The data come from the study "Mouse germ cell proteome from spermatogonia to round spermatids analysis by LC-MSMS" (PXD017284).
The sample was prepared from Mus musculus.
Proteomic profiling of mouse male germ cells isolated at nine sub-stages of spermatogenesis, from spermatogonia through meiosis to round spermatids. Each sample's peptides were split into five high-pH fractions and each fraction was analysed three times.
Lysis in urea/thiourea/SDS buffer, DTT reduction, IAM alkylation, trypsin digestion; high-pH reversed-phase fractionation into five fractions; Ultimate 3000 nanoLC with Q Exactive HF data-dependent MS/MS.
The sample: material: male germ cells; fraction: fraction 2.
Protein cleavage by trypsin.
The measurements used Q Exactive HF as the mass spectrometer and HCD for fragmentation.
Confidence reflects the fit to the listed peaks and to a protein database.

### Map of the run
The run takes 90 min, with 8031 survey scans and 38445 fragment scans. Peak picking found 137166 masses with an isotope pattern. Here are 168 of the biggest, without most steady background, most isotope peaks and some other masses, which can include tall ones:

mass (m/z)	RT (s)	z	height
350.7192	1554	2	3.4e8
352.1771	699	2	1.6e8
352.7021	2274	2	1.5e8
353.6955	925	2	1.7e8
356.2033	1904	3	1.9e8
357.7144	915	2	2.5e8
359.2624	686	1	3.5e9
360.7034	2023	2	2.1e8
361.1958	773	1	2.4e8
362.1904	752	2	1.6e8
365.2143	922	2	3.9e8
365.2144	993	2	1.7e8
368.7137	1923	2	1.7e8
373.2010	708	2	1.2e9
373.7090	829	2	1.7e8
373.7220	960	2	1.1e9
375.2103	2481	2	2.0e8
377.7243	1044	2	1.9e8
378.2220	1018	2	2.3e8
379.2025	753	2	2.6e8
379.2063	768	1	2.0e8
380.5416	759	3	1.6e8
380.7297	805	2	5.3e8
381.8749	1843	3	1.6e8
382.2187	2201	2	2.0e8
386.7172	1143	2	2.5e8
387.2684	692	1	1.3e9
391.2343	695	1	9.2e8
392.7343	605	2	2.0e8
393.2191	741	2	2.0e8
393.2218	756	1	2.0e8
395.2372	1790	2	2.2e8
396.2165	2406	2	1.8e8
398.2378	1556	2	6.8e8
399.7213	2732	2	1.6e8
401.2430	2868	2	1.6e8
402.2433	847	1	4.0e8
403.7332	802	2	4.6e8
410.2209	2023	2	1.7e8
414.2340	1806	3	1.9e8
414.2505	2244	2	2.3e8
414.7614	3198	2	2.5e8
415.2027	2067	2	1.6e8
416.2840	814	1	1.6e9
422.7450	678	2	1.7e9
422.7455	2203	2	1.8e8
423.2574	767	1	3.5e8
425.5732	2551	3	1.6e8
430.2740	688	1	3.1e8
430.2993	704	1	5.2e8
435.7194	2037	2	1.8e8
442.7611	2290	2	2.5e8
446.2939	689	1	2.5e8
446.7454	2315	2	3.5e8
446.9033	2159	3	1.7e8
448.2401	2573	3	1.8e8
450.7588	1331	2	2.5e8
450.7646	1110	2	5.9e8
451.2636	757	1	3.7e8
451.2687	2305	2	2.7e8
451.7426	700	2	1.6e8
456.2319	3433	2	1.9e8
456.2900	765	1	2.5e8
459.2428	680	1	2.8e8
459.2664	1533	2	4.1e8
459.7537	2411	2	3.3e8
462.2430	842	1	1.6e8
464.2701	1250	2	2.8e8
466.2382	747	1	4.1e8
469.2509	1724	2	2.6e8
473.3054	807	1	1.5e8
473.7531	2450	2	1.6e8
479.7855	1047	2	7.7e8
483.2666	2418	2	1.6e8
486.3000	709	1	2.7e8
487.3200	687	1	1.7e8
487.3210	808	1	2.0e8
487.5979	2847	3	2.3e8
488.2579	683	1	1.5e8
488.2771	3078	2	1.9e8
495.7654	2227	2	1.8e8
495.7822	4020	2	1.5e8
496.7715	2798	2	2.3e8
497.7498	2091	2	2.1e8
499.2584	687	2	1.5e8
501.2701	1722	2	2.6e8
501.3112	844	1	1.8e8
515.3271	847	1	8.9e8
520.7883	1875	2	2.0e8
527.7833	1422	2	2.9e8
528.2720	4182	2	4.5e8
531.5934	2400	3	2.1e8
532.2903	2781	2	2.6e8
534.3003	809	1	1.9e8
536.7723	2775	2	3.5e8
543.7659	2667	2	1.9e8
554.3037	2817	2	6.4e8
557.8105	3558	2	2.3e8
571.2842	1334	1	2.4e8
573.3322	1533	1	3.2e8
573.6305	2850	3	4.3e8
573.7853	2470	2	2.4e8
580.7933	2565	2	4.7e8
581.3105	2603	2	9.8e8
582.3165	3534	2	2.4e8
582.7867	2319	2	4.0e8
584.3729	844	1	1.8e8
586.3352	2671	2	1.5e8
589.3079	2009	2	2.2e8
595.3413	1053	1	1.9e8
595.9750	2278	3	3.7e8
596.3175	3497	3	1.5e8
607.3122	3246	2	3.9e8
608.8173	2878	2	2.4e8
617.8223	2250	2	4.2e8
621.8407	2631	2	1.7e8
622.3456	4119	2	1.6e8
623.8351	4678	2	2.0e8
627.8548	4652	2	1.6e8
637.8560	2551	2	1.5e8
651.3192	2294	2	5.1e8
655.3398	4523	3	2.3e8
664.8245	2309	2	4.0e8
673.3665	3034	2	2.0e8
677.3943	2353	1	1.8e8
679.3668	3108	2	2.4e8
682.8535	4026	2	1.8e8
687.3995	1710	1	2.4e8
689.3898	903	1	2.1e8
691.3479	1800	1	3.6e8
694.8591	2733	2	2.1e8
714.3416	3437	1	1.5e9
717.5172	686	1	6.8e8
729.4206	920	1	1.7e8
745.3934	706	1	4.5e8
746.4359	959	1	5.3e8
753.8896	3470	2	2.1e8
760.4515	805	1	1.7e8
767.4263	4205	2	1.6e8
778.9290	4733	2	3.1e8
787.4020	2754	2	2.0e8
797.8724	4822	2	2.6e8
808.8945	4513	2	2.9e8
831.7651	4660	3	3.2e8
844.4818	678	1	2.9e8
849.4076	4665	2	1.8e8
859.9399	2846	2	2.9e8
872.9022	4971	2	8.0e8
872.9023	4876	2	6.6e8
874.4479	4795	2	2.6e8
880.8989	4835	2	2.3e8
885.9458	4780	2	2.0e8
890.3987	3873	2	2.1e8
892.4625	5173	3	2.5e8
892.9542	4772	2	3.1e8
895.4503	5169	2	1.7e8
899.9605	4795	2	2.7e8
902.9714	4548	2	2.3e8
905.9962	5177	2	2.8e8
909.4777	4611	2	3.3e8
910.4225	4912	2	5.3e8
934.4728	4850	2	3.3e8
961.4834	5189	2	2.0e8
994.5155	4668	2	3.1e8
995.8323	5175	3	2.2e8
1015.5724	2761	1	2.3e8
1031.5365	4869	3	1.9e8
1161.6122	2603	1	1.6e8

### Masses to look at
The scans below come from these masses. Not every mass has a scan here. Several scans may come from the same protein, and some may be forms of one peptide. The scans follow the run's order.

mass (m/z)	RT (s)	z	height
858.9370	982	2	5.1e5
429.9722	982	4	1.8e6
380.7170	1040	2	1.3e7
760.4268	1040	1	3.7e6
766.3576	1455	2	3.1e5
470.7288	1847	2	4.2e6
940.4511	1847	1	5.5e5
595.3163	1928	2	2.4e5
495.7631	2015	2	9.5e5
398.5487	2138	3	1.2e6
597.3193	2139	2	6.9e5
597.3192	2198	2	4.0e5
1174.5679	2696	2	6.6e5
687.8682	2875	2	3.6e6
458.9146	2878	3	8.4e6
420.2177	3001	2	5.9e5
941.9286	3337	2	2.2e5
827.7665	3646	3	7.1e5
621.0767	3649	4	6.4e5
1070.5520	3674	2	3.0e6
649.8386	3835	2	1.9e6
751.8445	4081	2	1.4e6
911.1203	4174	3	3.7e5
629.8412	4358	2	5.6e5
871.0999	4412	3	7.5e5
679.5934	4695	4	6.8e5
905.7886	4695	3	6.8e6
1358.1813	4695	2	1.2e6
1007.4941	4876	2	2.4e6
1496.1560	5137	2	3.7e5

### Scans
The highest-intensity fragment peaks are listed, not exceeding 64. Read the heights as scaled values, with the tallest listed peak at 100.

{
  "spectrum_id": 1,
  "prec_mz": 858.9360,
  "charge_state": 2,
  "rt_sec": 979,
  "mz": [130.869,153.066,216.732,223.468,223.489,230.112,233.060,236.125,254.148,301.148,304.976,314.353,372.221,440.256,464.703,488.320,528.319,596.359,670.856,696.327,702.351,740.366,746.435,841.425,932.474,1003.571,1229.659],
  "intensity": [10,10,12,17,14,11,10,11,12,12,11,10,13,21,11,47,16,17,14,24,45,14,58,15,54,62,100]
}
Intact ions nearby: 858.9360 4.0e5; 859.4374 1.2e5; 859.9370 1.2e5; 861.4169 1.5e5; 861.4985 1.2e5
Identified fragments: 372.22 -> y3, 528.32 -> y4, 670.86 -> y11-17^2+, 1003.57 -> y8, 1229.66 -> y10
Putative peptide: GGGSTQPEPQHLRPQK
Confidence: good
From: Kinesin-like protein KIF1C (Kif1c, O35071)

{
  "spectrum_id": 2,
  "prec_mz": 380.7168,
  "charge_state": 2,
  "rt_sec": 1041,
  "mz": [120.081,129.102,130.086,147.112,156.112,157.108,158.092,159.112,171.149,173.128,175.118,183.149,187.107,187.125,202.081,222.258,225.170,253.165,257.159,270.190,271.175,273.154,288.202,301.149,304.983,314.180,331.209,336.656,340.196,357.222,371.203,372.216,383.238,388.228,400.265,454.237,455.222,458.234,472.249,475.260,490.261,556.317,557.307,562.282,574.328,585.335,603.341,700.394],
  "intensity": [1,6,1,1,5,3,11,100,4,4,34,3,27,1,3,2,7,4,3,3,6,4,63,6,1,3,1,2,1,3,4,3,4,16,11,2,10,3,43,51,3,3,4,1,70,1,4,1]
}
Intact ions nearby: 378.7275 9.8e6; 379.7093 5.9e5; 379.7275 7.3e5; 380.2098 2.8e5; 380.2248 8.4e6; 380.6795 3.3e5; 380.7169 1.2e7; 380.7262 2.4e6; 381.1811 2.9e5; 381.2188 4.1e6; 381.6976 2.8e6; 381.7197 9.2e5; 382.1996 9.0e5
Identified fragments: 157.11 -> y1-18, 158.09 -> y1-17, 159.11 -> a2, 175.12 -> y1, 187.11 -> b2, 202.08 -> int(SGG), 257.16 -> y2-17, 301.15 -> int(VSGG), 314.18 -> y3-17, 331.21 -> y3, 371.20 -> y4-17, 388.23 -> y4, 458.23 -> y5-17, 475.26 -> y5, 556.32 -> y6-18, 557.31 -> y6-17, 574.33 -> y6
Putative peptide: SVVSGGVR
Confidence: firm
From: Nucleolar protein 11 (Nol11, Q8BJW5)

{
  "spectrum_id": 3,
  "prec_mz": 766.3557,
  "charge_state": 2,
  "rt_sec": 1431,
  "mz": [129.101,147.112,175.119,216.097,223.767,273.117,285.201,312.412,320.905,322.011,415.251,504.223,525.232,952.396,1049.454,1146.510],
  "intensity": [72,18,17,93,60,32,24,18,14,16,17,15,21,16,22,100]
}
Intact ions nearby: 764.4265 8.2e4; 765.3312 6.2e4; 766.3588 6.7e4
Identified fragments: 175.12 -> y1, 216.10 -> b2, 273.12 -> b3, 525.23 -> y10^2+, 952.40 -> y9, 1049.45 -> y10, 1146.51 -> y11
Putative peptide: NTGLPPPGSSTSTC(+57.02)R
Confidence: good
From: Chromobox protein homolog 8 (Cbx8, Q9QXV1)

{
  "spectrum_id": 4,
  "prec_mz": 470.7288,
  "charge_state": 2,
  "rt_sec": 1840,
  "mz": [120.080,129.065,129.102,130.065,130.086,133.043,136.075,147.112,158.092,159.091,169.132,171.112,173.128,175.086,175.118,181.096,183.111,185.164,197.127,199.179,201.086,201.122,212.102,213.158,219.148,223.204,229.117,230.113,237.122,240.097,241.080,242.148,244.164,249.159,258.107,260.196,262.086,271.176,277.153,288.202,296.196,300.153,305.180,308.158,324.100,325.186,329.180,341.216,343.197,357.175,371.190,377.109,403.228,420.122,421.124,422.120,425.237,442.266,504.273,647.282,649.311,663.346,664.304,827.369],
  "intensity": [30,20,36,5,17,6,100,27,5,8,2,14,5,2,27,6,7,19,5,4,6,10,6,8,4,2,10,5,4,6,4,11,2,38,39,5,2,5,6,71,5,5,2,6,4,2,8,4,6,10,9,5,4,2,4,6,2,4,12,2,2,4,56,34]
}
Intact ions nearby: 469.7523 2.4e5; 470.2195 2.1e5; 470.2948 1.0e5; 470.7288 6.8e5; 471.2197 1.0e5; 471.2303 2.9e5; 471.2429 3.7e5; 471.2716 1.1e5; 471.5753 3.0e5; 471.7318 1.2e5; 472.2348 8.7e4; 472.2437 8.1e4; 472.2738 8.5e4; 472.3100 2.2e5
Identified fragments: 133.04 -> imm(C(cam)), 136.08 -> imm(Y), 158.09 -> y1-17, 175.12 -> y1, 201.12 -> int(DL-28), 229.12 -> int(DL), 249.16 -> a2, 262.09 -> int(C(+57.02)T), 271.18 -> y2-17, 277.15 -> b2, 288.20 -> y2, 324.10 -> int(YC(+57.02)), 377.11 -> int(C(+57.02)TD), 403.23 -> y3, 504.27 -> y4, 647.28 -> y5-17, 664.30 -> y5, 827.37 -> y6
Putative peptide: IYC(+57.02)TDLR
Confidence: firm
From: WD repeat-containing protein 48 (Wdr48, Q8BH57)

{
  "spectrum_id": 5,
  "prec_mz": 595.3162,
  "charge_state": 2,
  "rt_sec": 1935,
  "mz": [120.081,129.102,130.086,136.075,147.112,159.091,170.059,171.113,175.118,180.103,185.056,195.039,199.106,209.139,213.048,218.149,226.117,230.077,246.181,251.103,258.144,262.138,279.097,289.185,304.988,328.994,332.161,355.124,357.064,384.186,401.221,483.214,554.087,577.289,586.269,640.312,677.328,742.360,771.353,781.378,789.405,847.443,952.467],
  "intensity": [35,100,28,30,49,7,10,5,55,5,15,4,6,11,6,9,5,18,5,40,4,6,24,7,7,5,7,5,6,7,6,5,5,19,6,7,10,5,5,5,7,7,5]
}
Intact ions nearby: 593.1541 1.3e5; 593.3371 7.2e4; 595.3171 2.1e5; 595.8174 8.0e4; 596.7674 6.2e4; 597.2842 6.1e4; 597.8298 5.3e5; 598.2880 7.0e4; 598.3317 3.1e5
Identified fragments: -
Putative peptide: not identified

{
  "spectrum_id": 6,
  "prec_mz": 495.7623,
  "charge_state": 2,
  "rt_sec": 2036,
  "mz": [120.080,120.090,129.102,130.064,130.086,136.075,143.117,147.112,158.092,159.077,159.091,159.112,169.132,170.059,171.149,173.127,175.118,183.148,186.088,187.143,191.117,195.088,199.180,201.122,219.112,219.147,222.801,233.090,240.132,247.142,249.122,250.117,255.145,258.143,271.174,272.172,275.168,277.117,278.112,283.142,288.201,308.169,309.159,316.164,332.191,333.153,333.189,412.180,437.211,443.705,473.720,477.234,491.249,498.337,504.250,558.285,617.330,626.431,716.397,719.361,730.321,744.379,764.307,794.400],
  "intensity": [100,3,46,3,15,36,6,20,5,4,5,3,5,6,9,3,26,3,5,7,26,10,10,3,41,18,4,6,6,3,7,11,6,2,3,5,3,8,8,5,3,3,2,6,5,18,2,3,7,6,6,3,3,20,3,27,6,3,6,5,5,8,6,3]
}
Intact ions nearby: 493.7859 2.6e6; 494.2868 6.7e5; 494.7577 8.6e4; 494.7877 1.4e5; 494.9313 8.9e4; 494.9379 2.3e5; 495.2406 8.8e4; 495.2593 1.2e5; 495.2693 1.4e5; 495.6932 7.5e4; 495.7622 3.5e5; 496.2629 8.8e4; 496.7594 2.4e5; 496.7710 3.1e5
Identified fragments: 120.08 -> imm(F), 129.10 -> y1-18, 130.09 -> y1-17, 147.11 -> y1, 219.15 -> a2, 247.14 -> b2, 258.14 -> y2-17, 275.17 -> y2, 316.16 -> b3-18, 332.19 -> y3, 412.18 -> int(PEGQ), 558.29 -> y5, 744.38 -> y7
Putative peptide: VFSVPEGQK
Confidence: firm
From: WD repeat domain phosphoinositide-interacting protein 1 (Wipi1, Q8R3E3)
Another precursor seems to contribute: HGIEYQEKPLLR [z=3] - 175.12 -> y1, 195.09 -> b2, 288.20 -> y2, 308.17 -> b3, 437.21 -> b4, 498.34 -> y4, 626.43 -> y5

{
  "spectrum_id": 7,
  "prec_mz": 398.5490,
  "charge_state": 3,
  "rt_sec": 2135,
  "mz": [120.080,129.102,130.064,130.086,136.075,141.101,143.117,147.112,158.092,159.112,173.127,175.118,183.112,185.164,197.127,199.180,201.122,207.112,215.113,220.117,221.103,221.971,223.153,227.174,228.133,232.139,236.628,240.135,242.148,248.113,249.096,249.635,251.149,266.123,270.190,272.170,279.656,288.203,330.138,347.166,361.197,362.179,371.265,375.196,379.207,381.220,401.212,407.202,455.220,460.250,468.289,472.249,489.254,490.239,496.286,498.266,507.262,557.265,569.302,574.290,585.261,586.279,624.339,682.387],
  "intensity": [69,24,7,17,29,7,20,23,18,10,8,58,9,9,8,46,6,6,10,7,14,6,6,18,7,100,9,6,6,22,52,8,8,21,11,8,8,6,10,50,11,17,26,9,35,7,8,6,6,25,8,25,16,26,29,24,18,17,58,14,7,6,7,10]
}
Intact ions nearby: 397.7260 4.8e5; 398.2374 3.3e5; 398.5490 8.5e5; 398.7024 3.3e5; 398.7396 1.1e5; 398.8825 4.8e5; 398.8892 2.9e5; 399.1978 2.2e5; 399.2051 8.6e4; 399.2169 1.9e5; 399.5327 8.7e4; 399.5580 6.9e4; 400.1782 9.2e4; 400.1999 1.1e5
Identified fragments: 158.09 -> y1-17, 175.12 -> y1, 215.11 -> y2-17, 223.15 -> int(HI-28), 228.13 -> int(IN), 232.14 -> y2, 242.15 -> int(IQ), 248.11 -> b2-18, 249.10 -> b2-17, 251.15 -> int(HI), 266.12 -> b2, 330.14 -> y3-17, 347.17 -> y3, 361.20 -> b3-18, 362.18 -> b3-17, 379.21 -> b3, 460.25 -> y4, 489.25 -> b4-18, 490.24 -> b4-17, 507.26 -> b4, 557.27 -> y5-17, 574.29 -> y5
Putative peptide: QHIQINLN(+0.98)GR
Confidence: firm
From: RNA N(6)-adenosine-methyltransferase METTL16 (Mettl16, Q9CQG2)

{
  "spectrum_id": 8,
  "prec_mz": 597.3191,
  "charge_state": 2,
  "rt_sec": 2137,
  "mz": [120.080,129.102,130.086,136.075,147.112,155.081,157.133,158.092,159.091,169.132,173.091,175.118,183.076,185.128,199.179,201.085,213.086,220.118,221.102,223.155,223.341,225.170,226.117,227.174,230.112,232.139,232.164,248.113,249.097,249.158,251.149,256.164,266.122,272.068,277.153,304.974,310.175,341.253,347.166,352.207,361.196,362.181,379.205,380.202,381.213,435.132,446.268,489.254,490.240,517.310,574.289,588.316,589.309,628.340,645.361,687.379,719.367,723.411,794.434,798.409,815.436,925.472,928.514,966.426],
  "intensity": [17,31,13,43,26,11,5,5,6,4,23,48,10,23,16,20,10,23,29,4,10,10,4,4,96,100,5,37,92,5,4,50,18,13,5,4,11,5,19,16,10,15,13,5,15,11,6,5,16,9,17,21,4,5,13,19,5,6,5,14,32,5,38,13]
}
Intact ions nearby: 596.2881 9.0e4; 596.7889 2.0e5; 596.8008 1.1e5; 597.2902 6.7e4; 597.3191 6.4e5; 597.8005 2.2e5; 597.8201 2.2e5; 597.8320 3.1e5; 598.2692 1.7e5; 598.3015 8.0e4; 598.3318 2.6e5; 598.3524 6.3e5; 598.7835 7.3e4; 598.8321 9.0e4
Same neutral mass as scan 7, at another charge and at about the same time. Recurring here: scan 7's b2, b3, y1, y2, y3 and y5.
Identified fragments: 158.09 -> y1-17, 175.12 -> y1, 223.16 -> int(HI-28), 232.14 -> y2, 248.11 -> b2-18, 249.10 -> b2-17, 251.15 -> int(HI), 266.12 -> b2, 347.17 -> y3, 361.20 -> b3-18, 362.18 -> b3-17, 379.21 -> b3, 489.25 -> b4-18, 490.24 -> b4-17, 574.29 -> y5, 588.32 -> precursor-18^2+, 687.38 -> y6, 798.41 -> y7-17, 815.44 -> y7, 928.51 -> y8
Putative peptide: QHIQINLN(+0.98)GR
Confidence: firm
From: RNA N(6)-adenosine-methyltransferase METTL16 (Mettl16, Q9CQG2)

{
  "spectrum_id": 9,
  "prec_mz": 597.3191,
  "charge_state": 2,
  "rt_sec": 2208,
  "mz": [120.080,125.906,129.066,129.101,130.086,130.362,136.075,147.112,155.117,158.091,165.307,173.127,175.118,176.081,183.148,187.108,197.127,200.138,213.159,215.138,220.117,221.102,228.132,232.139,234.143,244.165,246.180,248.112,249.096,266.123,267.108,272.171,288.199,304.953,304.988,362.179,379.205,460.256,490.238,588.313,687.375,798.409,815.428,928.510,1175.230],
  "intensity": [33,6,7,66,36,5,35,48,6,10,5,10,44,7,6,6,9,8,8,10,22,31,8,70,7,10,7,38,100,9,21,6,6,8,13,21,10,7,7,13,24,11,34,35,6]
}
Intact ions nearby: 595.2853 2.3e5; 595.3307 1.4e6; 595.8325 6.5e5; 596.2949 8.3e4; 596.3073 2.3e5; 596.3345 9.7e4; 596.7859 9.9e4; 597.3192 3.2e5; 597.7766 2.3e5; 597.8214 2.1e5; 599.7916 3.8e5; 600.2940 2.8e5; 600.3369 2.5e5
The same precursor as scan 8. Recurring here: that scan's b2, b3, y1, y2, y6, y7 and y8.
Identified fragments: 158.09 -> y1-17, 175.12 -> y1, 200.14 -> int(IN-28), 228.13 -> int(IN), 232.14 -> y2, 248.11 -> b2-18, 249.10 -> b2-17, 266.12 -> b2, 362.18 -> b3-17, 379.21 -> b3, 460.26 -> y4, 490.24 -> b4-17, 588.31 -> precursor-18^2+, 687.38 -> y6, 798.41 -> y7-17, 815.43 -> y7, 928.51 -> y8
Putative peptide: QHIQINLN(+0.98)GR
Confidence: firm
From: RNA N(6)-adenosine-methyltransferase METTL16 (Mettl16, Q9CQG2)

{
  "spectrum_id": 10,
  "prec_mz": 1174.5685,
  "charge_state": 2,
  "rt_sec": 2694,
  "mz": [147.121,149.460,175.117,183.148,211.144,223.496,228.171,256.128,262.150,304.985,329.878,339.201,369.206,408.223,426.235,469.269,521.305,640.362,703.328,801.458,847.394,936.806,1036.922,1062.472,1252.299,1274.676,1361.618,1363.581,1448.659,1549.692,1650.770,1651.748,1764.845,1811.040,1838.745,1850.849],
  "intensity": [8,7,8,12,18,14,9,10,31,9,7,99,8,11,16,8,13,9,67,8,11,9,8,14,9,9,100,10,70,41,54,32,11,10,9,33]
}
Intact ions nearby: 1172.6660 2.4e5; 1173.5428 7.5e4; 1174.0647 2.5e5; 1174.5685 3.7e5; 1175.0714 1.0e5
Identified fragments: 175.12 -> y1, 183.15 -> int(PL-28), 211.14 -> int(PL), 256.13 -> b3, 262.15 -> y2, 339.20 -> int(PLQ), 369.21 -> b4, 640.36 -> int(PLQSLT), 703.33 -> y7, 847.39 -> y9, 1062.47 -> y11, 1361.62 -> y14, 1448.66 -> y15, 1549.69 -> y16, 1650.77 -> y17, 1850.85 -> y19
Putative peptide: SAPLQSLTTSPTTSQGSPGTGESR at M+1
Confidence: firm
From: Ubiquitin carboxyl-terminal hydrolase 36 (Usp36, B1AQJ2)

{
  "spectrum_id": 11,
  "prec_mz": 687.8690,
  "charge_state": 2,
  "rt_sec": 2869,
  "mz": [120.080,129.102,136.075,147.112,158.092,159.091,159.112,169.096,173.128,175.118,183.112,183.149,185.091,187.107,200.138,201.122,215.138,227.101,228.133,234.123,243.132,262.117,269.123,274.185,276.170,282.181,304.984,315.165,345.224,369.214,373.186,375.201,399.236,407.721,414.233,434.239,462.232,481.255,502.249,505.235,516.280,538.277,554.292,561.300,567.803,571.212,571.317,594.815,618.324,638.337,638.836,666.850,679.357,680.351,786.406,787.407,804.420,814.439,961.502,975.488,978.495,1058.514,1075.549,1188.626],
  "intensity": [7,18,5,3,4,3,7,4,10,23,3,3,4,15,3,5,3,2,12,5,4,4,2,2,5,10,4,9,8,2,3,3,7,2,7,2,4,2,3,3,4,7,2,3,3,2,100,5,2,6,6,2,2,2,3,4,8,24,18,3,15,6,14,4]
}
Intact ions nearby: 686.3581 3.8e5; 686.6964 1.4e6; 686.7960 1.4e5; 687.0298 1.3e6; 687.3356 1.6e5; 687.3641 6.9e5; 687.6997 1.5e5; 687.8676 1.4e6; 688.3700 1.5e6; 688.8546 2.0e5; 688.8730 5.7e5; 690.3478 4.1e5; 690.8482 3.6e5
Identified fragments: 120.08 -> imm(F), 158.09 -> y1-17, 159.11 -> a2, 169.10 -> b2-18, 173.13 -> int(SL-28), 175.12 -> y1, 183.11 -> int(SL-18), 187.11 -> b2, 200.14 -> int(LN-28), 201.12 -> int(SL), 227.10 -> int(PE), 228.13 -> int(LN), 234.12 -> int(NF-28), 262.12 -> int(NF), 274.19 -> y2, 276.17 -> int(FK), 282.18 -> b3-18, 315.17 -> int(SLN), 345.22 -> y3, 375.20 -> int(LNF), 407.72 -> y7^2+, 414.23 -> b4, 462.23 -> int(SLNF), 481.26 -> y8^2+, 505.24 -> int(NFKD), 538.28 -> y9^2+, 554.29 -> y5-17, 561.30 -> b5, 571.32 -> y5, 594.82 -> y10^2+, 638.34 -> y11^2+, 638.84 -> y11^2+ M+1, 679.36 -> precursor-17^2+, 786.41 -> b7-18, 787.41 -> b7-17, 804.42 -> b7, 814.44 -> y7, 961.50 -> y8, 1058.51 -> y9-17, 1075.55 -> y9, 1188.63 -> y10
Putative peptide: VSLNFKDPEAVR
Confidence: firm
From: RNA N(6)-adenosine-methyltransferase METTL16 (Mettl16, Q9CQG2)

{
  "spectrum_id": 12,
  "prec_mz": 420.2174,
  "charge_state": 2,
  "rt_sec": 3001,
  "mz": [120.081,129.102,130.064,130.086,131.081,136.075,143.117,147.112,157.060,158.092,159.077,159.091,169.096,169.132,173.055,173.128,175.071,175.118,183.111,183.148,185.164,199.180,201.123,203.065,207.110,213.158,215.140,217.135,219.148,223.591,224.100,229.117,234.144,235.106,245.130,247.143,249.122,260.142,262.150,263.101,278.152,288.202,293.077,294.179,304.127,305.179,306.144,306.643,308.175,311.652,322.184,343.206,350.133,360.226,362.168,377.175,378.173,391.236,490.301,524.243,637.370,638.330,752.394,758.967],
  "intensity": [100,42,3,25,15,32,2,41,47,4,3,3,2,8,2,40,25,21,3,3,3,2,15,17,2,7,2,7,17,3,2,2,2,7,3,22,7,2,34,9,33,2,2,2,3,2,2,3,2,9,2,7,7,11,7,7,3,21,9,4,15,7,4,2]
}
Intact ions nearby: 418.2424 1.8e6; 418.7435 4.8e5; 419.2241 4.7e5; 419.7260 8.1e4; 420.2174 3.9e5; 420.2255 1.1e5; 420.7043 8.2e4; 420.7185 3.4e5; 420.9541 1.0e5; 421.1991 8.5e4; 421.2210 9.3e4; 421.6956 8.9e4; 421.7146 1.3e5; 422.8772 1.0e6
Identified fragments: 120.08 -> imm(F), 129.10 -> y1-18, 130.09 -> y1-17, 147.11 -> y1, 175.07 -> a2, 203.07 -> b2, 260.14 -> y2-18, 278.15 -> y2, 350.13 -> b3, 360.23 -> int(FVL), 362.17 -> int(DFV), 391.24 -> y3, 490.30 -> y4, 637.37 -> y5, 752.39 -> y6
Putative peptide: SDFVLMK
Confidence: firm
From: VPS10 domain-containing receptor SorCS2 (Sorcs2, Q9EPR5)

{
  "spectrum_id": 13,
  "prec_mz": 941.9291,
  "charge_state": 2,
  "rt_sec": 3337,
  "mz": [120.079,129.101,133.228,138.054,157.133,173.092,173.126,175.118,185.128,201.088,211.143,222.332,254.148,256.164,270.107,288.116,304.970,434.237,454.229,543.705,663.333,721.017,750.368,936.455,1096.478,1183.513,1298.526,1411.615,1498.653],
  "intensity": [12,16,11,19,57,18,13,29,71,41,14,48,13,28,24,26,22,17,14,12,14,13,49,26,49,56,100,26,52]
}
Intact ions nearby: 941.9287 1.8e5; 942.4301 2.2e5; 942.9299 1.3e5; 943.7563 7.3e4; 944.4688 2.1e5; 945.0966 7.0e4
Identified fragments: 157.13 -> a2, 173.09 -> int(AT), 175.12 -> y1, 185.13 -> b2, 201.09 -> int(AE), 256.16 -> b3, 270.11 -> int(AES-18), 288.12 -> int(AES), 434.24 -> y4, 454.23 -> b5-18, 663.33 -> y7, 750.37 -> y8, 936.46 -> y9, 1096.48 -> y10, 1183.51 -> y11, 1298.53 -> y12, 1411.62 -> y13, 1498.65 -> y14
Putative peptide: AIAESLN(+0.98)SC(+57.02)WSSAASATR
Confidence: firm
From: BRCA1-A complex subunit RAP80 (Uimc1, Q5U5Q9)

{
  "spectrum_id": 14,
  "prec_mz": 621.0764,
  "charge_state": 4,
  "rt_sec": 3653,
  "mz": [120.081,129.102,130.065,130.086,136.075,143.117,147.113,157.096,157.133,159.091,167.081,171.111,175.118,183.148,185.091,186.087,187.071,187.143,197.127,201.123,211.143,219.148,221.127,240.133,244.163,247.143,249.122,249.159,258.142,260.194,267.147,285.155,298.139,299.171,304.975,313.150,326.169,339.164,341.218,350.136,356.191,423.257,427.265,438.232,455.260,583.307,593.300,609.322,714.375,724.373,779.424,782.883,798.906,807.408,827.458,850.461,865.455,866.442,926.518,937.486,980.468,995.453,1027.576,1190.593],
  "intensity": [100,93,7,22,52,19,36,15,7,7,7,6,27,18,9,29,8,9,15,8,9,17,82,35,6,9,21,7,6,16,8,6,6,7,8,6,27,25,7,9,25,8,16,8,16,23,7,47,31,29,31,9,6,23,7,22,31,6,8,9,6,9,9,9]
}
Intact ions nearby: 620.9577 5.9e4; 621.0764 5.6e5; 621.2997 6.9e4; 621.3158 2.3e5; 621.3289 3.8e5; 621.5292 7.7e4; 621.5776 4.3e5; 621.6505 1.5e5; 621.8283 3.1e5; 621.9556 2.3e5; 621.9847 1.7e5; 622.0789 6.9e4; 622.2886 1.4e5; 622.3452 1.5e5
Identified fragments: 129.10 -> y1-18, 130.09 -> y1-17, 136.08 -> imm(Y), 147.11 -> y1, 240.13 -> b2-18, 258.14 -> b2, 260.19 -> y2, 299.17 -> int(AGLG), 313.15 -> int(PSQ), 326.17 -> int(PLD), 423.26 -> y3, 583.31 -> b5, 609.32 -> y5, 724.37 -> b13^2+, 779.42 -> y7, 807.41 -> b15-18^2+, 850.46 -> y8, 937.49 -> y9
Putative peptide: KEPLDPSQRPLGEPSAGLGEYLK
Confidence: good
From: Chromobox protein homolog 8 (Cbx8, Q9QXV1)

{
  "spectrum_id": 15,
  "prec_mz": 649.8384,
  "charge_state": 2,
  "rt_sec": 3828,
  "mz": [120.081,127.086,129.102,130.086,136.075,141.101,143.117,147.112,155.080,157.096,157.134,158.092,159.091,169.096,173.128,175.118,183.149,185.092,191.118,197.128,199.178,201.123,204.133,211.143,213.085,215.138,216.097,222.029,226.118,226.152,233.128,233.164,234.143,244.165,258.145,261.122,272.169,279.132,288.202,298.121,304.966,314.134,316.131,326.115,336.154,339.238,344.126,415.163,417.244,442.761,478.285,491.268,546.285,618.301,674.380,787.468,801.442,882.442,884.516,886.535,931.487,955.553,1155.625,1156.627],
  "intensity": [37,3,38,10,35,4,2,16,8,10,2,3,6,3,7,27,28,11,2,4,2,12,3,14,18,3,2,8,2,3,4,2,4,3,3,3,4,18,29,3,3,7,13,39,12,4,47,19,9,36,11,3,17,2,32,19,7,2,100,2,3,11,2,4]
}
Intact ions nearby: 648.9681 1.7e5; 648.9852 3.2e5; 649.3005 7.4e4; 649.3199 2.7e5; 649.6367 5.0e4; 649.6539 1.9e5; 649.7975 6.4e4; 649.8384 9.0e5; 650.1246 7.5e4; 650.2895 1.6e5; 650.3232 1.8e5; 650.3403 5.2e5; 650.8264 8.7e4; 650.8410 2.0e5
Identified fragments: 141.10 -> int(AP-28), 158.09 -> y1-17, 169.10 -> int(AP), 173.13 -> int(SL-28), 175.12 -> y1, 183.15 -> int(PL-28), 201.12 -> int(SL), 211.14 -> int(PL), 258.15 -> int(KE), 288.20 -> y2, 316.13 -> a3, 326.12 -> b3-18, 339.24 -> int(PLK), 344.13 -> b3, 415.16 -> b4, 417.24 -> y3, 442.76 -> y7^2+, 478.29 -> y8^2+, 546.29 -> y4, 674.38 -> y5, 787.47 -> y6, 882.44 -> b8, 884.52 -> y7, 955.55 -> y8
Putative peptide: C(+39.99)SLAPLKEELR
Confidence: fair
From: RNA N(6)-adenosine-methyltransferase METTL16 (Mettl16, Q9CQG2), if the peptide is right

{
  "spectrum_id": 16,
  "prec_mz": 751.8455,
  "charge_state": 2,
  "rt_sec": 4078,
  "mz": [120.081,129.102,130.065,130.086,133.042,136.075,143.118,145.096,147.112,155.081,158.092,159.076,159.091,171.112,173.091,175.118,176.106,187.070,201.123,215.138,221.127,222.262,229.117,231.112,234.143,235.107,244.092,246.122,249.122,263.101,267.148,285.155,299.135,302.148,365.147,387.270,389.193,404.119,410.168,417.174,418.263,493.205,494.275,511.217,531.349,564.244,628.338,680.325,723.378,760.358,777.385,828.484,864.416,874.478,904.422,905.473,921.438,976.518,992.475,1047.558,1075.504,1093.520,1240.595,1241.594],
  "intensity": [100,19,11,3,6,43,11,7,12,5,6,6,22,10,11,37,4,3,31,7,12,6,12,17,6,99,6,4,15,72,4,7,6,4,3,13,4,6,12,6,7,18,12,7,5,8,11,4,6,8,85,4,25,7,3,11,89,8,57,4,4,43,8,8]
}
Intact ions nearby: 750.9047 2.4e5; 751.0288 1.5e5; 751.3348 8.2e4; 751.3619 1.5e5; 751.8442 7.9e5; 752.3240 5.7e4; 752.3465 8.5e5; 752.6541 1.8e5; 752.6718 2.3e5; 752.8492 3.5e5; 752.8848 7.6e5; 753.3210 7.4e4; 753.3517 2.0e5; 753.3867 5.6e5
Identified fragments: 120.08 -> imm(F), 145.10 -> int(TA-28), 155.08 -> int(PG), 158.09 -> y1-17, 159.08 -> int(GE-28), 173.09 -> int(TA), 175.12 -> y1, 187.07 -> int(GE), 221.13 -> int(FT-28), 231.11 -> int(FT-18), 235.11 -> a2, 249.12 -> int(FT), 263.10 -> b2, 299.14 -> int(GSPG), 389.19 -> y7^2+, 410.17 -> b3, 493.21 -> b4-18, 511.22 -> b4, 564.24 -> b5-18, 760.36 -> y7-17, 777.39 -> y7, 864.42 -> y8, 921.44 -> y9, 992.48 -> y10, 1075.50 -> y11-18, 1093.52 -> y11, 1240.60 -> y12, 1241.59 -> y12 M+1
Putative peptide: DFFTAGSPGETAFR
Confidence: firm
From: Dynamin-like GTPase OPA1, mitochondrial (Opa1, P58281)

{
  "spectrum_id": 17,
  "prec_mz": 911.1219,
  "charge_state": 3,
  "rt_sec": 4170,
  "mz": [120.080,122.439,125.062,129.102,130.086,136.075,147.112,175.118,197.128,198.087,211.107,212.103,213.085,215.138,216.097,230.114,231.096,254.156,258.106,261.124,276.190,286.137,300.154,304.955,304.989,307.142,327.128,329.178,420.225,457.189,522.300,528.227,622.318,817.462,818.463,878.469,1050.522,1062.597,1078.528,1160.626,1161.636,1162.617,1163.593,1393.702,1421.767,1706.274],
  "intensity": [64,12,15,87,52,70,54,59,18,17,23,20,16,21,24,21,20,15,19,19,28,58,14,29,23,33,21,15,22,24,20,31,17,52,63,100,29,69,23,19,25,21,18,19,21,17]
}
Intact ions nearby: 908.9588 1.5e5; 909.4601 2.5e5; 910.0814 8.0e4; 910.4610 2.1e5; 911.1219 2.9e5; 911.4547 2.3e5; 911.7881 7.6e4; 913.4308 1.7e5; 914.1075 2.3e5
Identified fragments: 120.08 -> imm(F), 129.10 -> y1-18, 130.09 -> y1-17, 147.11 -> y1, 197.13 -> y3^2+, 198.09 -> int(TGG-18), 216.10 -> int(TGG), 254.16 -> b2, 258.11 -> int(AEG), 300.15 -> int(GEL), 329.18 -> int(TGGI), 522.30 -> y4, 622.32 -> b6, 878.47 -> y8, 1050.52 -> b11, 1078.53 -> y10, 1163.59 -> b12, 1393.70 -> b14
Putative peptide: RPPPSSVNTGGITEIM(+15.99)AEGGELEFVK
Confidence: good
From: RNA N(6)-adenosine-methyltransferase METTL16 (Mettl16, Q9CQG2)

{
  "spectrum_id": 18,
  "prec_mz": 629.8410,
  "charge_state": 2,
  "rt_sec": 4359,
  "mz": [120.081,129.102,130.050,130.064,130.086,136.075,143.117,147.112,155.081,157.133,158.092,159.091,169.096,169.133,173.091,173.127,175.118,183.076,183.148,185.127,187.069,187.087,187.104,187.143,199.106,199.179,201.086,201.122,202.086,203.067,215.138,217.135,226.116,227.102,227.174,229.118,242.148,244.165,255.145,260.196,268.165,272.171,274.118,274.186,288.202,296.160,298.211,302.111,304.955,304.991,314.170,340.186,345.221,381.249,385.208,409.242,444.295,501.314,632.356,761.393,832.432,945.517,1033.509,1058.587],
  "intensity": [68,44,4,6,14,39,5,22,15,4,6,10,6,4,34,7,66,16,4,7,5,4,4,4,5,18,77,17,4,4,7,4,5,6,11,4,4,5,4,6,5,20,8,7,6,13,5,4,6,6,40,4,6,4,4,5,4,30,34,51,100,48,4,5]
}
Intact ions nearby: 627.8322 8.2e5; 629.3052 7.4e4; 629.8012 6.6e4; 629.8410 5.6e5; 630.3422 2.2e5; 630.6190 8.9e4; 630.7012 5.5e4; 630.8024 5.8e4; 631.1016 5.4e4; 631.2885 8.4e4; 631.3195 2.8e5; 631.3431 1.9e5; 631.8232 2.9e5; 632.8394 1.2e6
Identified fragments: 157.13 -> int(AL-28), 158.09 -> y1-17, 173.09 -> a2, 175.12 -> y1, 183.08 -> b2-18, 185.13 -> int(AL), 199.18 -> int(LL-28), 201.09 -> b2, 227.17 -> int(LL), 274.19 -> y2, 296.16 -> b3-18, 298.21 -> int(ALL), 314.17 -> b3, 345.22 -> y3, 409.24 -> b4-18, 444.30 -> y4, 501.31 -> y5, 632.36 -> y6, 761.39 -> y7, 832.43 -> y8, 945.52 -> y9, 1058.59 -> y10
Putative peptide: EALLAEMGVAVR
Confidence: firm
From: Kinesin-like protein KIF1C (Kif1c, O35071)

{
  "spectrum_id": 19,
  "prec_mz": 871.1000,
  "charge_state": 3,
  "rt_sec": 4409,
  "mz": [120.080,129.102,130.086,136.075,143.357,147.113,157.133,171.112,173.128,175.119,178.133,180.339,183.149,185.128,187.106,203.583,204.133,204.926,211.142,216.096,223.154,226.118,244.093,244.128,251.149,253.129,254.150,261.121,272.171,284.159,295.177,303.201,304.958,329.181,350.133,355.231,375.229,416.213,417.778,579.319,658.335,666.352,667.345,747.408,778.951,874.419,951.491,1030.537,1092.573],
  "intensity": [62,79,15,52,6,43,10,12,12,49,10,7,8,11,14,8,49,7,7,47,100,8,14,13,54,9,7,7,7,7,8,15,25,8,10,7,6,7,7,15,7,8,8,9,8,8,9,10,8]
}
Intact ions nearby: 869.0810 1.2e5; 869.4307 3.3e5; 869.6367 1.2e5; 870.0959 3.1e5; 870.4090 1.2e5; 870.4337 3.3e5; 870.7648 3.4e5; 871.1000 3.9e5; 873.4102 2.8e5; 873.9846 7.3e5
Identified fragments: -
Putative peptide: no confident match

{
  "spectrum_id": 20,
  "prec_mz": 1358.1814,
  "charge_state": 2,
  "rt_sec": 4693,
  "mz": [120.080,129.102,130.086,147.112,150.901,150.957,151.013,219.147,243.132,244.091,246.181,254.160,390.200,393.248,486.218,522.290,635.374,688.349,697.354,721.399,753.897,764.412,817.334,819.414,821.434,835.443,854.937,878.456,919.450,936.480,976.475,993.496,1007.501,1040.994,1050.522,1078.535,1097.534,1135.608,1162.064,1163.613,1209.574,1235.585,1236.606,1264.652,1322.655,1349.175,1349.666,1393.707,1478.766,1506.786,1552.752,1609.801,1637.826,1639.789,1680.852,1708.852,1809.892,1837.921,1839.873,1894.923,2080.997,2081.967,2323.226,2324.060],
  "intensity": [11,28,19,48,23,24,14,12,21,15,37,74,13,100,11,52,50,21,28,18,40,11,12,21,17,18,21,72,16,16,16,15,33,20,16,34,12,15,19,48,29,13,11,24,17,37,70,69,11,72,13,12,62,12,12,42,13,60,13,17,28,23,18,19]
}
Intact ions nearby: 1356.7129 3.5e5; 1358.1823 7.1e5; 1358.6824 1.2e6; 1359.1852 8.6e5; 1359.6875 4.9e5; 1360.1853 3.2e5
Against scan 17, the neutral mass is about 16.00 Da lighter. Recurring here: that scan's b2, b11, b12, b14, y1, y4, y8 and y10.
Identified fragments: 120.08 -> imm(F), 129.10 -> y1-18, 130.09 -> y1-17, 147.11 -> y1, 243.13 -> int(EI), 244.09 -> int(EGG), 246.18 -> y2, 254.16 -> b2, 390.20 -> int(LEF), 393.25 -> y3, 522.29 -> y4, 635.37 -> y5, 688.35 -> b14-18^2+, 697.35 -> b14^2+, 721.40 -> b7, 753.90 -> b15^2+, 764.41 -> y6, 819.41 -> b16^2+, 821.43 -> y7, 835.44 -> b8, 854.94 -> b17^2+, 878.46 -> y8, 919.45 -> b18^2+, 936.48 -> b9, 976.48 -> b20^2+, 993.50 -> b10, 1007.50 -> y9, 1040.99 -> b21^2+, 1050.52 -> b11, 1078.54 -> y10, 1097.53 -> b22^2+, 1162.06 -> b23^2+, 1163.61 -> b12, 1209.57 -> y11, 1235.59 -> b24^2+, 1264.65 -> b13, 1322.66 -> y12, 1349.18 -> precursor-18^2+, 1349.67 -> precursor-17^2+, 1393.71 -> b14, 1506.79 -> b15, 1552.75 -> y14, 1637.83 -> b16, 1708.85 -> b17, 1837.92 -> b18, 1894.92 -> b19, 2081.00 -> b21
Putative peptide: RPPPSSVNTGGITEIMAEGGELEFVK
Confidence: firm
From: RNA N(6)-adenosine-methyltransferase METTL16 (Mettl16, Q9CQG2)

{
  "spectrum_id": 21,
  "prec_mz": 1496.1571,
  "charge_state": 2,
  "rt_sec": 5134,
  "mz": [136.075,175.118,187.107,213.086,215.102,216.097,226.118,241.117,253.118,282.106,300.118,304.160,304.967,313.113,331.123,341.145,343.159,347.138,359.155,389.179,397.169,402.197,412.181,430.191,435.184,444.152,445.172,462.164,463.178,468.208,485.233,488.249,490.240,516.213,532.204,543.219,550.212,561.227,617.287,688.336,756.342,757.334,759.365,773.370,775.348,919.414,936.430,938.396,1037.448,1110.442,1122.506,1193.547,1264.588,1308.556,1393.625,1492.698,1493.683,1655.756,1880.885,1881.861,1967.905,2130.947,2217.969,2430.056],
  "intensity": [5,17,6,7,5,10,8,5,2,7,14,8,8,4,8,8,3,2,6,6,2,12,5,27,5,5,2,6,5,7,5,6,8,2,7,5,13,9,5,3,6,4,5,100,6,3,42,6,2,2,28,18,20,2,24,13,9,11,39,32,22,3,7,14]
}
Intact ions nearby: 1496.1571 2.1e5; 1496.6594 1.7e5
Identified fragments: -
Putative peptide: no reliable match

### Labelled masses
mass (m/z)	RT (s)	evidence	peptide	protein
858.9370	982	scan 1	GGGSTQPEPQHLRPQK	Kif1c
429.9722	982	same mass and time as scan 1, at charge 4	GGGSTQPEPQHLRPQK	Kif1c
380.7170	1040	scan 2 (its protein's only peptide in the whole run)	SVVSGGVR	Nol11 (rests on one peptide)
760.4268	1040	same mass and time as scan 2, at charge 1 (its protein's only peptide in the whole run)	SVVSGGVR	Nol11 (rests on one peptide)
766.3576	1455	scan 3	NTGLPPPGSSTSTC(+57.02)R	Cbx8
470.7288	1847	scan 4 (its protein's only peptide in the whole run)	IYC(+57.02)TDLR	Wdr48 (rests on one peptide)
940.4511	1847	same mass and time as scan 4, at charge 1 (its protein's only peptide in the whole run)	IYC(+57.02)TDLR	Wdr48 (rests on one peptide)
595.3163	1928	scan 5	unknown	-
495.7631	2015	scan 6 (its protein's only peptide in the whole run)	VFSVPEGQK	Wipi1 (rests on one peptide)
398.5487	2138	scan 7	QHIQINLN(+0.98)GR	Mettl16
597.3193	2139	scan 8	QHIQINLN(+0.98)GR	Mettl16
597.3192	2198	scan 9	QHIQINLN(+0.98)GR	Mettl16
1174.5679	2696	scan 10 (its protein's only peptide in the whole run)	SAPLQSLTTSPTTSQGSPGTGESR at M+1	Usp36 (rests on one peptide)
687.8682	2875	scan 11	VSLNFKDPEAVR	Mettl16
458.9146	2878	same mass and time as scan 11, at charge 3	VSLNFKDPEAVR	Mettl16
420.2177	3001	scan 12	SDFVLMK	Sorcs2
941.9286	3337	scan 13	AIAESLN(+0.98)SC(+57.02)WSSAASATR	Uimc1
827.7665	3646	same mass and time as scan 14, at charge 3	KEPLDPSQRPLGEPSAGLGEYLK	Cbx8
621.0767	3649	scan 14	KEPLDPSQRPLGEPSAGLGEYLK	Cbx8
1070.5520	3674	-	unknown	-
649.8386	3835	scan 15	C(+39.99)SLAPLKEELR (uncertain)	Mettl16, if the peptide is right
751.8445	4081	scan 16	DFFTAGSPGETAFR	Opa1
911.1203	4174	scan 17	RPPPSSVNTGGITEIM(+15.99)AEGGELEFVK	Mettl16
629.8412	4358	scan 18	EALLAEMGVAVR	Kif1c
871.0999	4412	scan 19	unknown	-
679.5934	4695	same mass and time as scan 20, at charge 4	RPPPSSVNTGGITEIMAEGGELEFVK	Mettl16
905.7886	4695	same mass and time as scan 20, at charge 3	RPPPSSVNTGGITEIMAEGGELEFVK	Mettl16
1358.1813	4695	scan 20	RPPPSSVNTGGITEIMAEGGELEFVK	Mettl16
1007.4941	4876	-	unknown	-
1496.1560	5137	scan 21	unknown	-

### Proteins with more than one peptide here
- Scans 1 and 18: 2 peptides of Kinesin-like protein KIF1C (Kif1c, O35071). These scans cover residues 473-484 and 1040-1055 of its 1100 residues.
- Scans 3 and 14: 2 peptides of Chromobox protein homolog 8 (Cbx8, Q9QXV1). These scans cover residues 126-140 and 178-200 of its 362 residues.
- Scans 7, 8, 9, 11, 17 and 20: 3 peptides of RNA N(6)-adenosine-methyltransferase METTL16 (Mettl16, Q9CQG2). These scans cover residues 32-53 and 204-229 of its 553 residues. Scan 15 may belong here too.